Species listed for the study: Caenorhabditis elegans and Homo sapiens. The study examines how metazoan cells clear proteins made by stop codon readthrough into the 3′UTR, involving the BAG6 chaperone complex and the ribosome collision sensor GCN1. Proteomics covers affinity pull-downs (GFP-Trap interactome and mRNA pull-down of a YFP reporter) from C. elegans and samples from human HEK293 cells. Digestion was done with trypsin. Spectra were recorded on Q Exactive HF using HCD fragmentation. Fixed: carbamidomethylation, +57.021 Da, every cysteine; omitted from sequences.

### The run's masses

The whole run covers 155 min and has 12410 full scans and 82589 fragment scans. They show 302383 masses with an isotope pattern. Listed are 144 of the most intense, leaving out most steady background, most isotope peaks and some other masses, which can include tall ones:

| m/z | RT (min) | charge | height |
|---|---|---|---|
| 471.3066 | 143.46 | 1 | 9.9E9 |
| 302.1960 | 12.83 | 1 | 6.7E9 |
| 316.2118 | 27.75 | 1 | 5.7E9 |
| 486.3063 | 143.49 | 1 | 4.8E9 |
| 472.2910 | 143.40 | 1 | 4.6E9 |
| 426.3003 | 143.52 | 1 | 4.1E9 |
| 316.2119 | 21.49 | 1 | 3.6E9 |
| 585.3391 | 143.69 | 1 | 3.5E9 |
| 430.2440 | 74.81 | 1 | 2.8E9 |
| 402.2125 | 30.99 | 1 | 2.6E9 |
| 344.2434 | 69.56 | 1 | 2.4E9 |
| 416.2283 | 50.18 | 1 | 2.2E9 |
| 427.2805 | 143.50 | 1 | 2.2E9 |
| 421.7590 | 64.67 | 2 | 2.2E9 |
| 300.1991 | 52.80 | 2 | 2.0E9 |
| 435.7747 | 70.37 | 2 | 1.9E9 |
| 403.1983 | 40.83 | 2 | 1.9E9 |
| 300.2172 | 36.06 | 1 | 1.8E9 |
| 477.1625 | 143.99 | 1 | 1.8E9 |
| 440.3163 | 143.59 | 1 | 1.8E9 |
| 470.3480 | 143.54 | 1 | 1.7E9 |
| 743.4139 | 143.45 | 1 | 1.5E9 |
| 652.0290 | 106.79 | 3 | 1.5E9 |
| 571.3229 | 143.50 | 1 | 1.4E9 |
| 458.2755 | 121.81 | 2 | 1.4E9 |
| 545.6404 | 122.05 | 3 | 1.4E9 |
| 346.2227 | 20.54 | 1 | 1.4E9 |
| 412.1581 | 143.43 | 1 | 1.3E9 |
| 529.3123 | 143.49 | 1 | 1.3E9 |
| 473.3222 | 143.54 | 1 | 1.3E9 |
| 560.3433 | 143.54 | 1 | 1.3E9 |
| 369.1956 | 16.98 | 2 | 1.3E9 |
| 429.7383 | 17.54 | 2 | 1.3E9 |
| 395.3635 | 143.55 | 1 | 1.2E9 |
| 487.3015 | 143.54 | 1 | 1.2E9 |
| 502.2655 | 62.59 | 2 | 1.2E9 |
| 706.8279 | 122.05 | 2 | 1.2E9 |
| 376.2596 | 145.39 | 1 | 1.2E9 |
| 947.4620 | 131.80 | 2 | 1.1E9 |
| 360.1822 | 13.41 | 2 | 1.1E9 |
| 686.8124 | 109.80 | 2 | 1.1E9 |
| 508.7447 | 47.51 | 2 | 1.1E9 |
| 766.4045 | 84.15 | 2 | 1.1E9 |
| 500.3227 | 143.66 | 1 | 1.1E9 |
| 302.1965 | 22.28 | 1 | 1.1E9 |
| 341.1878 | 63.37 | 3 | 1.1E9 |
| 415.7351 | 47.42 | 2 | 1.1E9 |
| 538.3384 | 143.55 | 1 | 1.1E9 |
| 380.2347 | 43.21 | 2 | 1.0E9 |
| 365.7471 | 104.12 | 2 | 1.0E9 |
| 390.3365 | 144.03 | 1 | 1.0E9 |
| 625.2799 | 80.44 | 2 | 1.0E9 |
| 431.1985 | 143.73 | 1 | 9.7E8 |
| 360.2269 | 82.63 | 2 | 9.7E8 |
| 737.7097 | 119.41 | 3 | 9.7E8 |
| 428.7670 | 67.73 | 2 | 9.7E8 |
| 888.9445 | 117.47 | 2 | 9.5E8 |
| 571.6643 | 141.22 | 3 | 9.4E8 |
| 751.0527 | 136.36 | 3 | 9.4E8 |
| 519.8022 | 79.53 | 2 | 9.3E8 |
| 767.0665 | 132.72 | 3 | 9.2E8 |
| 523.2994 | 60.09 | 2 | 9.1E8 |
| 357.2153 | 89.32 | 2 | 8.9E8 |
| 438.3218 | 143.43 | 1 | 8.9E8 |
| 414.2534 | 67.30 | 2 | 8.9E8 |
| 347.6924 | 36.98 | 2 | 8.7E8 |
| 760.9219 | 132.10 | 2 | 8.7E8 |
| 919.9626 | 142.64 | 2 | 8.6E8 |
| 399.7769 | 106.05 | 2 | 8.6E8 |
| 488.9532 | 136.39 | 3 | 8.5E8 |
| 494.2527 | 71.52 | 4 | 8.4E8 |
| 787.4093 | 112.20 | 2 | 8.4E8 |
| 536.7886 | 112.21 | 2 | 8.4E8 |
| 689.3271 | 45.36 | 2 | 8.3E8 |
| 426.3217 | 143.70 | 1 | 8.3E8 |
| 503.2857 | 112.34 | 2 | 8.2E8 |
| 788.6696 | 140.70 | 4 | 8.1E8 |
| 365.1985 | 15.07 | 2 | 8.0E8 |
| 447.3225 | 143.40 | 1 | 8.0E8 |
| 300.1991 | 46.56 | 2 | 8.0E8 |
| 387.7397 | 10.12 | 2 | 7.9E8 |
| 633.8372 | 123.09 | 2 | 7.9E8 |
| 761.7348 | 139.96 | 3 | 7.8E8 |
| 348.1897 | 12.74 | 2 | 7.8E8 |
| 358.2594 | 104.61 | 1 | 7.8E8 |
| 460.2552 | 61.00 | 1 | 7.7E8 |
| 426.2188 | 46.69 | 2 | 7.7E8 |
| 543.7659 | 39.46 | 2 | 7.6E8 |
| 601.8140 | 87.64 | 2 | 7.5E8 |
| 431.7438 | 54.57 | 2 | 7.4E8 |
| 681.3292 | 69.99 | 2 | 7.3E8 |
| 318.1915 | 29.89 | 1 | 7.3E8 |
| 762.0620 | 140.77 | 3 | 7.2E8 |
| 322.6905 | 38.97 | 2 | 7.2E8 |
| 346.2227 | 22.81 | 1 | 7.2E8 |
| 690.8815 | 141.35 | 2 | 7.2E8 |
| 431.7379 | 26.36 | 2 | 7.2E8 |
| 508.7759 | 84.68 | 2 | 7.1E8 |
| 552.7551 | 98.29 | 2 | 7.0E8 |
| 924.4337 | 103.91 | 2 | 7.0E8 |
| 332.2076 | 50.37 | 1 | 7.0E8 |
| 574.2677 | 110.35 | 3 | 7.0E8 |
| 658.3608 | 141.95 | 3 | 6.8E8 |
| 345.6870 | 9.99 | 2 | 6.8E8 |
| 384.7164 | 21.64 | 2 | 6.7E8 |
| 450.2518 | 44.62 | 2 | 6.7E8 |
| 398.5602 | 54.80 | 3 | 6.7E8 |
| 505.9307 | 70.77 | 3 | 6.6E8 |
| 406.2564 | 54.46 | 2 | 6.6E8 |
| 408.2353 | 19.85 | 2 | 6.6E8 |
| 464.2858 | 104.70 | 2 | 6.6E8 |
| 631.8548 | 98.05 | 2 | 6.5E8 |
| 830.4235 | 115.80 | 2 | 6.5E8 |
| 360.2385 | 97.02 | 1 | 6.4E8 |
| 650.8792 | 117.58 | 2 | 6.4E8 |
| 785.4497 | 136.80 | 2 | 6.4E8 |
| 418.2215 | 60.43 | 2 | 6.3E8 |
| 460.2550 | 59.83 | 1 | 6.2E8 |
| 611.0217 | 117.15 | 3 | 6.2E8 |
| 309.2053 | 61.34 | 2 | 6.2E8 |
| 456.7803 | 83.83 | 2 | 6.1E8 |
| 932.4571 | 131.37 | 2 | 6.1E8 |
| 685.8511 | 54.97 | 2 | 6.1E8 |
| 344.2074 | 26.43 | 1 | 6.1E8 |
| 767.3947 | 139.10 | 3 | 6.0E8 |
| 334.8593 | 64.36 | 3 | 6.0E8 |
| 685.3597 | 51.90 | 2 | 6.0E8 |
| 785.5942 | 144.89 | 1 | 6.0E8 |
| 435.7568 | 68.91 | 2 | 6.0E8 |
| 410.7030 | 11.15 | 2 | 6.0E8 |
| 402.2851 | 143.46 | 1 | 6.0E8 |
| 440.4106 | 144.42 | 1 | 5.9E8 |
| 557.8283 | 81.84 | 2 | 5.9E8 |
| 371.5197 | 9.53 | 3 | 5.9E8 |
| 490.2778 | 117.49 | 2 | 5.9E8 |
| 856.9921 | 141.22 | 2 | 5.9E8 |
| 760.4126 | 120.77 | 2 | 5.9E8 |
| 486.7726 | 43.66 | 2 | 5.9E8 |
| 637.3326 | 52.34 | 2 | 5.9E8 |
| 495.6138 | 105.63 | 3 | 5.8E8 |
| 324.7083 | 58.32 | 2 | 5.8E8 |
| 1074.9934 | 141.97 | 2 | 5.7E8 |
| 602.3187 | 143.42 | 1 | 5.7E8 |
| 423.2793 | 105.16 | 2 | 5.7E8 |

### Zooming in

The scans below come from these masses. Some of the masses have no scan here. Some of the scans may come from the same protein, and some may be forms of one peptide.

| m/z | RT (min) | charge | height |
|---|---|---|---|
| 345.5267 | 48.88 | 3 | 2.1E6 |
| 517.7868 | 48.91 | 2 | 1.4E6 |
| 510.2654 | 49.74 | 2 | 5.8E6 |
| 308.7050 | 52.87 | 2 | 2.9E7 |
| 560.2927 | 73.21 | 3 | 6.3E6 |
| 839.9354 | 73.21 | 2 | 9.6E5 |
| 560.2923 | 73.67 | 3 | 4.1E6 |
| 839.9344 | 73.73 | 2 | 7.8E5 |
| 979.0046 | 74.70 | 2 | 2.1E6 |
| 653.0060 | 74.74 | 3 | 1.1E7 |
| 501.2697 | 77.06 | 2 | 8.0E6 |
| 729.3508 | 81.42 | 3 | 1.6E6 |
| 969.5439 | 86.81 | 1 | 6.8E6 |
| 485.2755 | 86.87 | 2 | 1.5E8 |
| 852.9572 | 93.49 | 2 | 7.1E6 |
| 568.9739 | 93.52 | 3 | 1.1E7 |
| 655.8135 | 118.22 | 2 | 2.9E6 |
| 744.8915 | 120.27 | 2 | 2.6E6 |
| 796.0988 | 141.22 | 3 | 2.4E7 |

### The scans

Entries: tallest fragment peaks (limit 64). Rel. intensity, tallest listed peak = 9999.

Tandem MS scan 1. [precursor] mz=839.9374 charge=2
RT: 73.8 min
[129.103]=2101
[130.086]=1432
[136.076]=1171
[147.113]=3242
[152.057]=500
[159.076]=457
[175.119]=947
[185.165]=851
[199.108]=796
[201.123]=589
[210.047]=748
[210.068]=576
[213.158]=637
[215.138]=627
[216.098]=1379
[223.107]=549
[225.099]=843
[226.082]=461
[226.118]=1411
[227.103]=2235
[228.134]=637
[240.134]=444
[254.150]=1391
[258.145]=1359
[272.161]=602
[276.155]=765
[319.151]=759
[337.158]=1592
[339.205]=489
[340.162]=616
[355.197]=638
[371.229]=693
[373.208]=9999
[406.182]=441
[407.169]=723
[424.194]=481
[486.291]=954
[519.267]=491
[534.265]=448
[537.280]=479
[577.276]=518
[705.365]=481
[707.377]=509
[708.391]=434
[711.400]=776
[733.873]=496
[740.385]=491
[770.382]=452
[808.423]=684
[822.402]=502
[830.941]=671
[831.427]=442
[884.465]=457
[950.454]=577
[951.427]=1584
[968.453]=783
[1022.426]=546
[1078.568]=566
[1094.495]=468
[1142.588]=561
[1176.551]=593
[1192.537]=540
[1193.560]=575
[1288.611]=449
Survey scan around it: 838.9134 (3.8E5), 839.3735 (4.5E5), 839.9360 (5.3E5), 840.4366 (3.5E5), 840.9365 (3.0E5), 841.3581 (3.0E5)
Peak labels:
  129.103 y1-H2O
  130.086 y1-NH3
  147.113 y1
  199.108 internal PE-CO
  201.123 internal SL
  225.099 internal HS
  226.118 internal PQ
  227.103 internal PE
  258.145 y2-H2O
  276.155 y2
  319.151 b3-H2O
  337.158 b3
  339.205 internal PQI
  340.162 internal NPQ
  355.197 y3-H2O
  371.229 internal SLGL
  373.208 y3
  406.182 b4-H2O
  407.169 b4-NH3
  424.194 b4
  486.291 y4
  519.267 b5-H2O
  537.280 b5
  577.276 b6-NH3
  707.377 b7
  711.400 y6
  740.385 y13^2
  808.423 y7-NH3
  831.427 p-NH3^2
  950.454 b9-H2O
  951.427 b9-NH3
  968.453 b9
  1142.588 y10
  1176.551 b11-NH3
  1193.560 b11
What it could be:
  QAHSLGLM[+15.9949]NPQIPEK	near certain, 99%
Protein: Probable medium-chain specific acyl-CoA dehydrogenase 10, mitochondrial (acdh-10, Q22347)

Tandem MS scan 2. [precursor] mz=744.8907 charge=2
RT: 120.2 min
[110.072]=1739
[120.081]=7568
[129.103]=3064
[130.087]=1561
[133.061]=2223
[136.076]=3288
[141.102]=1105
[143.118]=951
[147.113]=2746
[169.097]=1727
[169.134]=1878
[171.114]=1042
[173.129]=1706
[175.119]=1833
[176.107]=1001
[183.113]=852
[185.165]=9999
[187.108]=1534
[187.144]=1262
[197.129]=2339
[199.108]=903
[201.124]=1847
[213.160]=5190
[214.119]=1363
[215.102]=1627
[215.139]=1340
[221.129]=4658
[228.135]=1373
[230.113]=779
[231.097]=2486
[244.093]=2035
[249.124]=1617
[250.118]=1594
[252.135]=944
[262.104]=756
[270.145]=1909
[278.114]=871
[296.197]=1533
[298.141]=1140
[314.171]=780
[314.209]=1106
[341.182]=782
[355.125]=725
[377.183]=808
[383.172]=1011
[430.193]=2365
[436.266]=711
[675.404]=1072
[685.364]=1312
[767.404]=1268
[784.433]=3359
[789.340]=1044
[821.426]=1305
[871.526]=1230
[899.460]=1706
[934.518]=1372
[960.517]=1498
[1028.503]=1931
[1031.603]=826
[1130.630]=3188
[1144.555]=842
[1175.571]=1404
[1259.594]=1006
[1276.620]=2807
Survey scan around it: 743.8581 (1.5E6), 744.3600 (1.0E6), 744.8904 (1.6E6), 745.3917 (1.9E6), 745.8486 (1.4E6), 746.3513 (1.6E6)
Peak labels:
  120.081 immonium F
  133.061 y1
  141.102 internal PA-CO
  169.097 internal PA
  169.134 internal VP-CO
  185.165 a2
  187.108 internal DV-CO
  187.144 internal IT-CO
  197.129 internal VP
  213.160 b2
  215.102 internal DV
  215.139 internal IT
  221.129 internal TF-CO
  244.093 y2-H2O
  249.124 internal TF
  262.104 y2
  296.197 b3-H2O
  298.141 internal PAE
  314.209 b3
  430.193 y4
  685.364 y6
  767.404 y7-NH3
  784.433 y7
  899.460 y8
  960.517 b8
  1028.503 y9
  1175.571 y10
  1259.594 y11-NH3
  1276.620 y11
What it could be:
  VITFEDVRVPAEN	near certain, 99%
Protein: Probable medium-chain specific acyl-CoA dehydrogenase 10, mitochondrial (acdh-10, Q22347)

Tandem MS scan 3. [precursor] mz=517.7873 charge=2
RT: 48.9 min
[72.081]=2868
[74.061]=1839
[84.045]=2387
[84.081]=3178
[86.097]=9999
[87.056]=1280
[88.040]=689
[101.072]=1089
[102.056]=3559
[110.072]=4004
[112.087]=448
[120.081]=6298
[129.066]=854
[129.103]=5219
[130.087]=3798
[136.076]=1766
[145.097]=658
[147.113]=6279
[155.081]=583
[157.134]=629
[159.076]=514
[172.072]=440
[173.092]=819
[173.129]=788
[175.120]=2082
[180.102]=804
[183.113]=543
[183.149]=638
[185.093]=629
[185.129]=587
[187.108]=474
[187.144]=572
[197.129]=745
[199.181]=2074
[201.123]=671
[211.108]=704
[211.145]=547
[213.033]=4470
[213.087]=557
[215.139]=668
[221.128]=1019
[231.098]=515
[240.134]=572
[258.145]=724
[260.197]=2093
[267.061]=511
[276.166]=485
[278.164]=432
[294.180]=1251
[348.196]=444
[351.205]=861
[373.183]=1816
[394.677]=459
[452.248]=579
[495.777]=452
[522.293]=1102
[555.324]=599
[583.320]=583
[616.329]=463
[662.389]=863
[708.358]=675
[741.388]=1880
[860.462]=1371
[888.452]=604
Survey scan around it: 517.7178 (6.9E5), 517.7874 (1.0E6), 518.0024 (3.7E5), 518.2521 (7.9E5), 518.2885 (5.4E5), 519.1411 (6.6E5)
Peak labels:
  74.061 a1
  84.081 immonium K-NH3
  86.097 immonium L/I
  88.040 immonium D
  112.087 immonium R-NH3
  120.081 immonium F
  129.103 y1-H2O
  130.087 y1-NH3
  147.113 y1
  294.180 y2
  351.205 y3
  373.183 b3
  452.248 y4
  555.324 a5
  583.320 b5
  662.389 y6
  741.388 b7
  860.462 a8
  888.452 b8
What it could be:
  TRDPITGFK	near certain, 99%
Protein: Probable pyruvate dehydrogenase E1 component subunit alpha, mitochondrial (pdha-1, P52899)

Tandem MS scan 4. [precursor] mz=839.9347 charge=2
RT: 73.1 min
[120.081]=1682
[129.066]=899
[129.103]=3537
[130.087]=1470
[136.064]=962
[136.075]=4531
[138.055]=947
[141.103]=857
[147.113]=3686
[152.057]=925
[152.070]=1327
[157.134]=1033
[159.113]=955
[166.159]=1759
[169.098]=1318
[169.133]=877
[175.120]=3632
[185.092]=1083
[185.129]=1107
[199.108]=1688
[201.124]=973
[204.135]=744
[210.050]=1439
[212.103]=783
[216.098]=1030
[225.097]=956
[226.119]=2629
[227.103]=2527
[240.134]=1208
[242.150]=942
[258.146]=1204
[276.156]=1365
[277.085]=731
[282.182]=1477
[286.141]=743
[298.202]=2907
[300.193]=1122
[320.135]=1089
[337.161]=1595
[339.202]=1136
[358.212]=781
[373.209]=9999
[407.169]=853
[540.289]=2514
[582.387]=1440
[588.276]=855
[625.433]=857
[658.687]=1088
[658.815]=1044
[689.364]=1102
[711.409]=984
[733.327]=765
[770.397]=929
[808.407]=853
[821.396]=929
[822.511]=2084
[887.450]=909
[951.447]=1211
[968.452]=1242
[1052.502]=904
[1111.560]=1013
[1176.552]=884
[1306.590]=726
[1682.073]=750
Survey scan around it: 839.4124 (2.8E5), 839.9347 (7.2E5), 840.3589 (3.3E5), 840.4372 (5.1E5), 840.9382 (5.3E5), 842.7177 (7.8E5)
Same precursor as scan 1. Shared peaks include scan 1's b3, b9, y1, y2, y3 and y6.
Peak labels:
  129.103 y1-H2O
  130.087 y1-NH3
  147.113 y1
  258.146 y2-H2O
  276.156 y2
  320.135 b3-NH3
  337.161 b3
  339.202 internal PQI
  373.209 y3
  407.169 b4-NH3
  588.276 b11-H2O^2
  689.364 b7-H2O
  711.409 y6
  808.407 y7-NH3
  951.447 b9-NH3
  968.452 b9
  1176.552 b11-NH3
What it could be:
  QAHSLGLM[+15.9949]NPQIPEK	very likely, 90%
Protein: Probable medium-chain specific acyl-CoA dehydrogenase 10, mitochondrial (acdh-10, Q22347)

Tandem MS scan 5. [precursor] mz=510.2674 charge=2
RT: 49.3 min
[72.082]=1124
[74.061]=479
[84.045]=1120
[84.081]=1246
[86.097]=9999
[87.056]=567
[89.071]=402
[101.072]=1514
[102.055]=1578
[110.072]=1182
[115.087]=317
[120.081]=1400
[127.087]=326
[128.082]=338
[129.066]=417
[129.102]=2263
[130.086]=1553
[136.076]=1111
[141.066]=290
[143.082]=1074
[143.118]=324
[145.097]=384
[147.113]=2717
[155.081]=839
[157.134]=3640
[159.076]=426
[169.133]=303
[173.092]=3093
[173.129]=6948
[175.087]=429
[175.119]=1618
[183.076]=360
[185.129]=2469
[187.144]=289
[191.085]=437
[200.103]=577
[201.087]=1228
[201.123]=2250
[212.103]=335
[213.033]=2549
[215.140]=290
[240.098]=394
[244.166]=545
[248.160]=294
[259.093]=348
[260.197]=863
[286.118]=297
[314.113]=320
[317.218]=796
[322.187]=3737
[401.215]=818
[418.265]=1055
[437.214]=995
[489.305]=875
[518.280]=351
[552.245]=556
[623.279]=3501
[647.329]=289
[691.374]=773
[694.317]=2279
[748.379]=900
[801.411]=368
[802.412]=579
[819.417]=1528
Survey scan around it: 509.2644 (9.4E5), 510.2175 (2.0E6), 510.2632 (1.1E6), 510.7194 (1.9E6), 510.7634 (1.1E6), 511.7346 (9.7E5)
Peak labels:
  74.061 immonium T
  84.045 immonium E-H2O
  84.081 immonium K-NH3
  86.097 immonium L/I
  102.055 immonium E
  129.102 y1-H2O
  130.086 y1-NH3
  147.113 y1
  173.129 a2
  201.123 b2
  244.166 a3
  260.197 y2
  518.280 y4
  647.329 y5
  748.379 y6
  801.411 y7-H2O
  819.417 y7
What it could be:
  SLATEEELK	near certain, 99%
Protein: Probable pyruvate dehydrogenase E1 component subunit alpha, mitochondrial (pdha-1, P52899)

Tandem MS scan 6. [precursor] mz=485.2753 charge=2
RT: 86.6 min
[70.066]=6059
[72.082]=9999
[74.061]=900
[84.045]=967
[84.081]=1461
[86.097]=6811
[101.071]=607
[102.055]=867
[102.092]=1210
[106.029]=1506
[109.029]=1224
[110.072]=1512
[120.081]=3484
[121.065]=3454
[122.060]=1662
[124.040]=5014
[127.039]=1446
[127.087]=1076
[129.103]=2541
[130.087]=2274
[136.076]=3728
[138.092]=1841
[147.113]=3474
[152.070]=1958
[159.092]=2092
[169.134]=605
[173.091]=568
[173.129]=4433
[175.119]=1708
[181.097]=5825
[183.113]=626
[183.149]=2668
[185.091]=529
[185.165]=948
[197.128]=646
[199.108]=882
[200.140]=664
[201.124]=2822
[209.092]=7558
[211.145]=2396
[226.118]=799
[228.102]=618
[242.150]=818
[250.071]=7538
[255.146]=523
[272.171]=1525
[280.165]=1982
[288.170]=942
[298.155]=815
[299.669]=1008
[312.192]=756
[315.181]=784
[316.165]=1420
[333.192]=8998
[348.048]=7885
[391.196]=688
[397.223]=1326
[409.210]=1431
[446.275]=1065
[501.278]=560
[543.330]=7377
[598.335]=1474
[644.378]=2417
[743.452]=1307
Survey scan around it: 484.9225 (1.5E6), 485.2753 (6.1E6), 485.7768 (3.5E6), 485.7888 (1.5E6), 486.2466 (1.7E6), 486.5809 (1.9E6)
Peak labels:
  70.066 immonium P
  72.082 immonium V
  74.061 immonium T
  84.045 immonium E-H2O
  84.081 immonium K-NH3
  86.097 immonium L/I
  102.055 a1
  129.103 y1-H2O
  130.087 y1-NH3
  147.113 y1
  159.092 immonium W
  169.134 internal PV-CO
  173.129 internal VT-CO
  183.113 internal VT-H2O
  183.149 internal PI-CO
  197.128 internal PV
  199.108 a2
  201.124 internal VT
  209.092 b2-H2O
  211.145 internal PI
  272.171 y4^2
  312.192 internal TPI
  315.181 y2-H2O
  316.165 y2-NH3
  333.192 y2
  397.223 internal PIW
  409.210 b4-H2O
  446.275 y3
  543.330 y4
  644.378 y5
  743.452 y6
What it could be:
  EPVTPIWK	near certain, 99%
Protein: Large ribosomal subunit protein eL20 (rpl-18A, O44480)

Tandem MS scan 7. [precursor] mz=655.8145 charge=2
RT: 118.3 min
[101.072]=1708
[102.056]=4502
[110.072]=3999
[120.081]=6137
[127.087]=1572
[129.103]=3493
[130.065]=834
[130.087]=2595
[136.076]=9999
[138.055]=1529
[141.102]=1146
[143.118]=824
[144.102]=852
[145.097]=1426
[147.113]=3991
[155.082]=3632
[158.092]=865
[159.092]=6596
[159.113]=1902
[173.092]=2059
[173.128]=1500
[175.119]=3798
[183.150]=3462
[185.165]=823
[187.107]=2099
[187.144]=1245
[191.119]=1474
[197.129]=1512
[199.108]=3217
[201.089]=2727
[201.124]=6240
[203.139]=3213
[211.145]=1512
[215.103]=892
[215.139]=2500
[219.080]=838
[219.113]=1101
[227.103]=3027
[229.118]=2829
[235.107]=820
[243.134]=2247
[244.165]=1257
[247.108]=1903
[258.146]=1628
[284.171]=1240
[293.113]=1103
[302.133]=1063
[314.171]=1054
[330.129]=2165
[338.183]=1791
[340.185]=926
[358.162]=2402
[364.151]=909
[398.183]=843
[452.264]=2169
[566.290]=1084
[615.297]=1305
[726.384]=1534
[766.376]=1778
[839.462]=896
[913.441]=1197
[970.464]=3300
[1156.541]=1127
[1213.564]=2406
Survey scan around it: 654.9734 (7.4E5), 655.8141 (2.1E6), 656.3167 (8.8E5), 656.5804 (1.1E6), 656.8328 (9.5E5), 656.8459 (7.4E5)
Peak labels:
  102.056 immonium E
  120.081 immonium F
  127.087 a2
  136.076 immonium Y
  155.082 b2
  158.092 y1-NH3
  159.092 immonium W
  175.119 y1
  338.183 y2
  358.162 internal EVE
  398.183 b4
  566.290 y4
  766.376 y6
  913.441 y7
  970.464 y8
  1156.541 y9
  1213.564 y10
What it could be:
  PGWGFAEVEYR	near certain, 99%
Protein: DUF3598 domain-containing protein (C05D2.8, O45136)

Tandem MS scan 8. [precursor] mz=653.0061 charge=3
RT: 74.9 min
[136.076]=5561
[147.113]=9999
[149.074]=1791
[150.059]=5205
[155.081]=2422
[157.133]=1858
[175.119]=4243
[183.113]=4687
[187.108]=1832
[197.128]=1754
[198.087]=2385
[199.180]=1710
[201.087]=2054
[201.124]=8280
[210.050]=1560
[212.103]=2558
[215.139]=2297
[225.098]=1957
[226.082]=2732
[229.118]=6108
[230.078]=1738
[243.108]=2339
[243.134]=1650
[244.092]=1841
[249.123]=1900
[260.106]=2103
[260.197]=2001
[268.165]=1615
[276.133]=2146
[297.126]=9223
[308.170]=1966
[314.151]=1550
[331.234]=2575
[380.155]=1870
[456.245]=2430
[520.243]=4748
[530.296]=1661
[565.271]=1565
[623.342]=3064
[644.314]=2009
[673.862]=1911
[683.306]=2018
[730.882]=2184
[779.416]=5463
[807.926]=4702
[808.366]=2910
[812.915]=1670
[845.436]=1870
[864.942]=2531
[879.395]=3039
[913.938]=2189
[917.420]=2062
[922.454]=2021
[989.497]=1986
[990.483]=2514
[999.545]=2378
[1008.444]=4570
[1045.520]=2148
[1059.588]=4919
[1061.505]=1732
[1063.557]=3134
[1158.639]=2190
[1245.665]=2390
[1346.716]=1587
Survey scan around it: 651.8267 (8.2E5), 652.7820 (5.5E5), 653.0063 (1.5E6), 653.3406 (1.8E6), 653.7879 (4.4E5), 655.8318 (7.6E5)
Peak labels:
  147.113 y1
  201.124 a2
  229.118 b2
  260.197 y2
  331.234 y3
  530.296 y9^2
  623.342 y11^2
  673.862 y12^2
  730.882 y13^2
  779.416 y14^2
  807.926 y15^2
  845.436 y7
  864.942 y16^2
  913.938 y17-NH3^2
  922.454 y17^2
  1059.588 y9
  1158.639 y10
  1245.665 y11
  1346.716 y12
What it could be:
  LDNGPNTSVTLNREDALK	near certain, 99%
Protein: Probable pyruvate dehydrogenase E1 component subunit alpha, mitochondrial (pdha-1, P52899)

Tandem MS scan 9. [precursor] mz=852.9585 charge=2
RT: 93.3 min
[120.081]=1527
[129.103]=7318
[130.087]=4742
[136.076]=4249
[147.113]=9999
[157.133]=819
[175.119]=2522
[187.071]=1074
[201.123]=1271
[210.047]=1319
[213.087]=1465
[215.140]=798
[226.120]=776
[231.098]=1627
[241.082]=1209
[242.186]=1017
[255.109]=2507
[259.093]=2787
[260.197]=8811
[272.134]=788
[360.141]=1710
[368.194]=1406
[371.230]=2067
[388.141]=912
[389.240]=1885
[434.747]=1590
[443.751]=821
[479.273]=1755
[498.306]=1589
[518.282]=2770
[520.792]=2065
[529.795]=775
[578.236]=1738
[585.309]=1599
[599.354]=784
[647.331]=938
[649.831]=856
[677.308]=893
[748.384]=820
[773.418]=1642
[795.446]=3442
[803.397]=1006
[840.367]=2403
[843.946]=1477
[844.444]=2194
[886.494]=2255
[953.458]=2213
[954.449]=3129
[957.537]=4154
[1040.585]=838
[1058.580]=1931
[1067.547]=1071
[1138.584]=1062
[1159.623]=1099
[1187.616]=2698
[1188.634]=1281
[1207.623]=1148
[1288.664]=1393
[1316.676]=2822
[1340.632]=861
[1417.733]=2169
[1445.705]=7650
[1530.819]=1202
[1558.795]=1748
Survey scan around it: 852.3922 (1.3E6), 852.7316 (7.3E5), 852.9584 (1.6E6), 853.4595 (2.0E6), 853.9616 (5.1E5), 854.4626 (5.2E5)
Relative to scan 5, this peptide measures about 685.38 Da heavier. Recurring here: scan 5's y1, y2, y4, y5 and y6. Moved by the same mass: scan 5's b2 to 886.494 (b8 here).
Peak labels:
  129.103 y1-H2O
  130.087 y1-NH3
  147.113 y1
  201.123 internal SL
  213.087 internal TE-H2O
  215.140 internal IT
  231.098 internal TE
  241.082 internal EE-H2O
  242.186 y2-H2O
  255.109 b2-NH3
  259.093 internal EE
  260.197 y2
  272.134 b2
  360.141 internal TEE
  368.194 b3-NH3
  371.230 y3-H2O
  389.240 y3
  434.747 b8-H2O^2
  443.751 b8^2
  479.273 b9^2
  498.306 b4
  518.282 y4
  520.792 b10-H2O^2
  529.795 b10^2
  585.309 b11-H2O^2
  599.354 b5
  647.331 y5
  649.831 b12-H2O^2
  748.384 y6
  773.418 b7
  795.446 y14^2
  843.946 p-H2O^2
  844.444 p-NH3^2
  886.494 b8
  957.537 b9
  1040.585 b10-H2O
  1058.580 b10
  1187.616 b11
  1207.623 y11
  1316.676 b12
  1445.705 b13
  1558.795 b14
What it could be:
  DRIITSSLATEEELK	near certain, 99%
Protein: Probable pyruvate dehydrogenase E1 component subunit alpha, mitochondrial (pdha-1, P52899)
Probably co-isolated: YSNSDAIIYVGCGER (2+), giving y1 175.119, y5 578.236, y6 677.308, y7 840.367, y8 953.458

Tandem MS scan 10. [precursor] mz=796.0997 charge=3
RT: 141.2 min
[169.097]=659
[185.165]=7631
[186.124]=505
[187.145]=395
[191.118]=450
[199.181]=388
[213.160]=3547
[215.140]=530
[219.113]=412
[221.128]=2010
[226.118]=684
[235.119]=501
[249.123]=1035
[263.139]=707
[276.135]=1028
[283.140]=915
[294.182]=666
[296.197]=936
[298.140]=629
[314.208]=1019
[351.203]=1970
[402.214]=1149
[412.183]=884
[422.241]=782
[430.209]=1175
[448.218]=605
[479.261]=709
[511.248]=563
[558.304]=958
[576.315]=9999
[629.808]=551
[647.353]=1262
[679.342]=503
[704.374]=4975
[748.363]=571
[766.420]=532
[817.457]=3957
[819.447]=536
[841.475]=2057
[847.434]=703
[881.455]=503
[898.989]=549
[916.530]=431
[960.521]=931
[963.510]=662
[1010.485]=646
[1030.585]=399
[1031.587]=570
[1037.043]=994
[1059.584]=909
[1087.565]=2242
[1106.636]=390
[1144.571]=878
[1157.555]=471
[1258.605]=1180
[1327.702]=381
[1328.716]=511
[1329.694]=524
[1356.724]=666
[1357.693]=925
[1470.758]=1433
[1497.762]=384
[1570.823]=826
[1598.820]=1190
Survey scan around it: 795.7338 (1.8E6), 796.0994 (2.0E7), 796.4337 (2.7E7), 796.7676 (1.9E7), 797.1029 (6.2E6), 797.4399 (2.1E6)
Relative to scan 2, this peptide measures about 897.51 Da heavier. Shared peaks include scan 2's b2, b3 and b8. Moved by the same mass: scan 2's y4 to 1327.702 (y14 here).
Peak labels:
  169.097 internal PA
  185.165 a2
  187.145 internal IT-CO
  213.160 b2
  215.140 internal IT
  221.128 internal TF-CO
  226.118 internal GAP
  249.123 internal TF
  276.135 internal AGF
  283.140 internal GAPG
  294.182 y2
  296.197 b3-H2O
  298.140 internal PAE
  314.208 b3
  351.203 y3
  412.183 internal PAEN
  422.241 y4
  430.209 internal PGAGF
  479.261 y5
  511.248 internal PAENV
  576.315 y6
  647.353 y7
  704.374 y8
  817.457 y9
  841.475 y17^2
  898.989 y18^2
  916.530 y10
  960.521 b8
  963.510 y19^2
  1031.587 a9
  1037.043 y20^2
  1059.584 b9
  1087.565 y21^2
  1327.702 y14
  1328.716 a12
  1356.724 b12
  1470.758 b13
What it could be:
  VITFEDVRVPAENVLGAPGAGFK	near certain, 99%
Protein: Probable medium-chain specific acyl-CoA dehydrogenase 10, mitochondrial (acdh-10, Q22347)

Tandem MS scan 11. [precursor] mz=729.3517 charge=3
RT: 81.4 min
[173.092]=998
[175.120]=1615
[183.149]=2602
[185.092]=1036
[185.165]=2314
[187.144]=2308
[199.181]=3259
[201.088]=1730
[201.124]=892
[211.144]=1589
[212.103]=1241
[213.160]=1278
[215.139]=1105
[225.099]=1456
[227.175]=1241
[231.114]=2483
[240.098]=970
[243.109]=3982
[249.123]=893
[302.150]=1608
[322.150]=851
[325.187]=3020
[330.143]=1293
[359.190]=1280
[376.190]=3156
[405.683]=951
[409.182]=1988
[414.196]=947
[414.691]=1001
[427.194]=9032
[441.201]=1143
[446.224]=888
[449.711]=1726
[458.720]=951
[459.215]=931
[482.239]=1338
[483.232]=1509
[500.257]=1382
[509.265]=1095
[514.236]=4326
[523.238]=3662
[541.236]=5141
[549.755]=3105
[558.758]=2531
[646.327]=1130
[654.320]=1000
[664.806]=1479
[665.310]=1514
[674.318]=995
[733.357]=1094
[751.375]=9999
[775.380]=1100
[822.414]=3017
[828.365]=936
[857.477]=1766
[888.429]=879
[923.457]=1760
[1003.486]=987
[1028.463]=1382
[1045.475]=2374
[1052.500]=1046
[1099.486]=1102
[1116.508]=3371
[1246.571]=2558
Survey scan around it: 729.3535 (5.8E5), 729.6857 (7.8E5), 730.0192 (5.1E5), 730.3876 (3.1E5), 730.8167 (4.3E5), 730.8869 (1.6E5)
Peak labels:
  173.092 internal TA
  183.149 internal PI-CO
  185.092 internal PS
  201.088 internal AE
  211.144 internal PI
  212.103 b2-H2O
  225.099 y2-H2O
  231.114 internal FT-H2O
  243.109 y2
  249.123 internal FT
  322.150 internal PSH
  325.187 internal PIN
  330.143 y3
  376.190 y7^2
  409.182 y4-H2O
  414.196 b7-H2O^2
  414.691 b7-NH3^2
  427.194 y4
  449.711 b8-H2O^2
  458.720 b8^2
  483.232 b4-NH3
  500.257 b4
  514.236 b9-H2O^2
  523.238 b9^2
  541.236 y5
  549.755 b10-H2O^2
  558.758 b10^2
  646.327 internal PINPSH
  654.320 y6
  733.357 y7-H2O
  751.375 y7
  822.414 y8
  828.365 b7-NH3
  923.457 y9
  1045.475 b9
  1099.486 b10-NH3
  1116.508 b10
What it could be:
  QTNRPM[+15.9949]TAEAFTAPINPSHS	near certain, 99%
Protein: Cysteine-rich protein 1 (mlp-1, H2KZV8)

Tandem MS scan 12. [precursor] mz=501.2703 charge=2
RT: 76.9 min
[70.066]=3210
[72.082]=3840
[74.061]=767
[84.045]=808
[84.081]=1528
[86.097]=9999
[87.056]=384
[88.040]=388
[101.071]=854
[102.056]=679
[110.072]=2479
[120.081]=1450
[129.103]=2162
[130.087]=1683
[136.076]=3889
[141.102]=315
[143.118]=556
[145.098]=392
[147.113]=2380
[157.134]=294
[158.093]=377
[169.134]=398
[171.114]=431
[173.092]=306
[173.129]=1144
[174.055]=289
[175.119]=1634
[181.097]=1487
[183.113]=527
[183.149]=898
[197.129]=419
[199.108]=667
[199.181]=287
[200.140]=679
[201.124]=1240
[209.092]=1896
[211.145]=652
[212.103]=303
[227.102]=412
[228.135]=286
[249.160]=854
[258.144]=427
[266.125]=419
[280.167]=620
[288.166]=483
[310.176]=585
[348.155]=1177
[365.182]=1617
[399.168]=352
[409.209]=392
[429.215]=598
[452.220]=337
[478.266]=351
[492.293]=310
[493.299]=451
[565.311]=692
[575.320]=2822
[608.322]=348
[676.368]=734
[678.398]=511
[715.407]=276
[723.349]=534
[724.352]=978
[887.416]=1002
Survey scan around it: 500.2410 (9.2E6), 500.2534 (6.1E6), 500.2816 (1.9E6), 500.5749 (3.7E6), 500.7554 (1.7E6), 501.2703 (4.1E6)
Relative to scan 6, the neutral mass is about 31.99 Da heavier. Recurring here: that scan's y1. Shifted by that mass, divided by the ion's charge: scan 6's y2 to 365.182, y3 to 478.266, y4 to 575.320, y4^2 to 288.166, y5 to 676.368.
Peak labels:
  70.066 immonium P
  72.082 immonium V
  74.061 immonium T
  84.045 immonium E-H2O
  84.081 immonium K-NH3
  86.097 immonium L/I
  102.056 a1
  129.103 y1-H2O
  130.087 y1-NH3
  147.113 y1
  169.134 internal PV-CO
  173.129 internal VT-CO
  183.113 internal VT-H2O
  183.149 internal PI-CO
  197.129 internal PV
  199.108 a2
  201.124 internal VT
  209.092 b2-H2O
  211.145 internal PI
  227.102 b2
  288.166 y4^2
  348.155 y2-NH3
  365.182 y2
  409.209 b4-H2O
  429.215 internal PIW[+31.9898]
  478.266 y3
  575.320 y4
  676.368 y5
What it could be:
  EPVTPIW[+31.9898]K	very likely, 90%
Protein: Large ribosomal subunit protein eL20 (rpl-18A, O44480)

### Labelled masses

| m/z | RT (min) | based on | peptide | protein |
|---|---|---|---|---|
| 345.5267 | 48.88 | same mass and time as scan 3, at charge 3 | TRDPITGFK | pdha-1 |
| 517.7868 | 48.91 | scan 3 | TRDPITGFK | pdha-1 |
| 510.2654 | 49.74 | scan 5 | SLATEEELK | pdha-1 |
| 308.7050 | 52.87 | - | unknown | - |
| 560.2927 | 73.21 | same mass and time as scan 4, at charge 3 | QAHSLGLM[+15.9949]NPQIPEK | acdh-10 |
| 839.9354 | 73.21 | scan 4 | QAHSLGLM[+15.9949]NPQIPEK | acdh-10 |
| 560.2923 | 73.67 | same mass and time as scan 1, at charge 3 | QAHSLGLM[+15.9949]NPQIPEK | acdh-10 |
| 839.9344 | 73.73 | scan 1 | QAHSLGLM[+15.9949]NPQIPEK | acdh-10 |
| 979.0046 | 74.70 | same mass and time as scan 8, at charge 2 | LDNGPNTSVTLNREDALK | pdha-1 |
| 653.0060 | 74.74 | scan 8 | LDNGPNTSVTLNREDALK | pdha-1 |
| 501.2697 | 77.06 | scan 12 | EPVTPIW[+31.9898]K | rpl-18A |
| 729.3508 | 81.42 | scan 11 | QTNRPM[+15.9949]TAEAFTAPINPSHS | mlp-1 |
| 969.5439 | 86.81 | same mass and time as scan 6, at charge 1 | EPVTPIWK | rpl-18A |
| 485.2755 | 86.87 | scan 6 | EPVTPIWK | rpl-18A |
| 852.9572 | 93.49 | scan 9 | DRIITSSLATEEELK | pdha-1 |
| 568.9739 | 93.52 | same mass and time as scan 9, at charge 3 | DRIITSSLATEEELK | pdha-1 |
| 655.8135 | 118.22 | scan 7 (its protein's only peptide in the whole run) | PGWGFAEVEYR | C05D2.8 (rests on one peptide) |
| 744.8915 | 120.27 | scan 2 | VITFEDVRVPAEN | acdh-10 |
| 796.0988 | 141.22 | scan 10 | VITFEDVRVPAENVLGAPGAGFK | acdh-10 |

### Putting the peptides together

- Scans 1, 2, 4 and 10: 3 peptides of Probable medium-chain specific acyl-CoA dehydrogenase 10, mitochondrial (acdh-10, Q22347). These scans cover residues 70-84 and 239-261 of its 417 residues.
- Scans 3, 5, 8 and 9: 4 peptides of Probable pyruvate dehydrogenase E1 component subunit alpha, mitochondrial (pdha-1, P52899). These scans cover residues 40-57 and 307-330 of its 397 residues.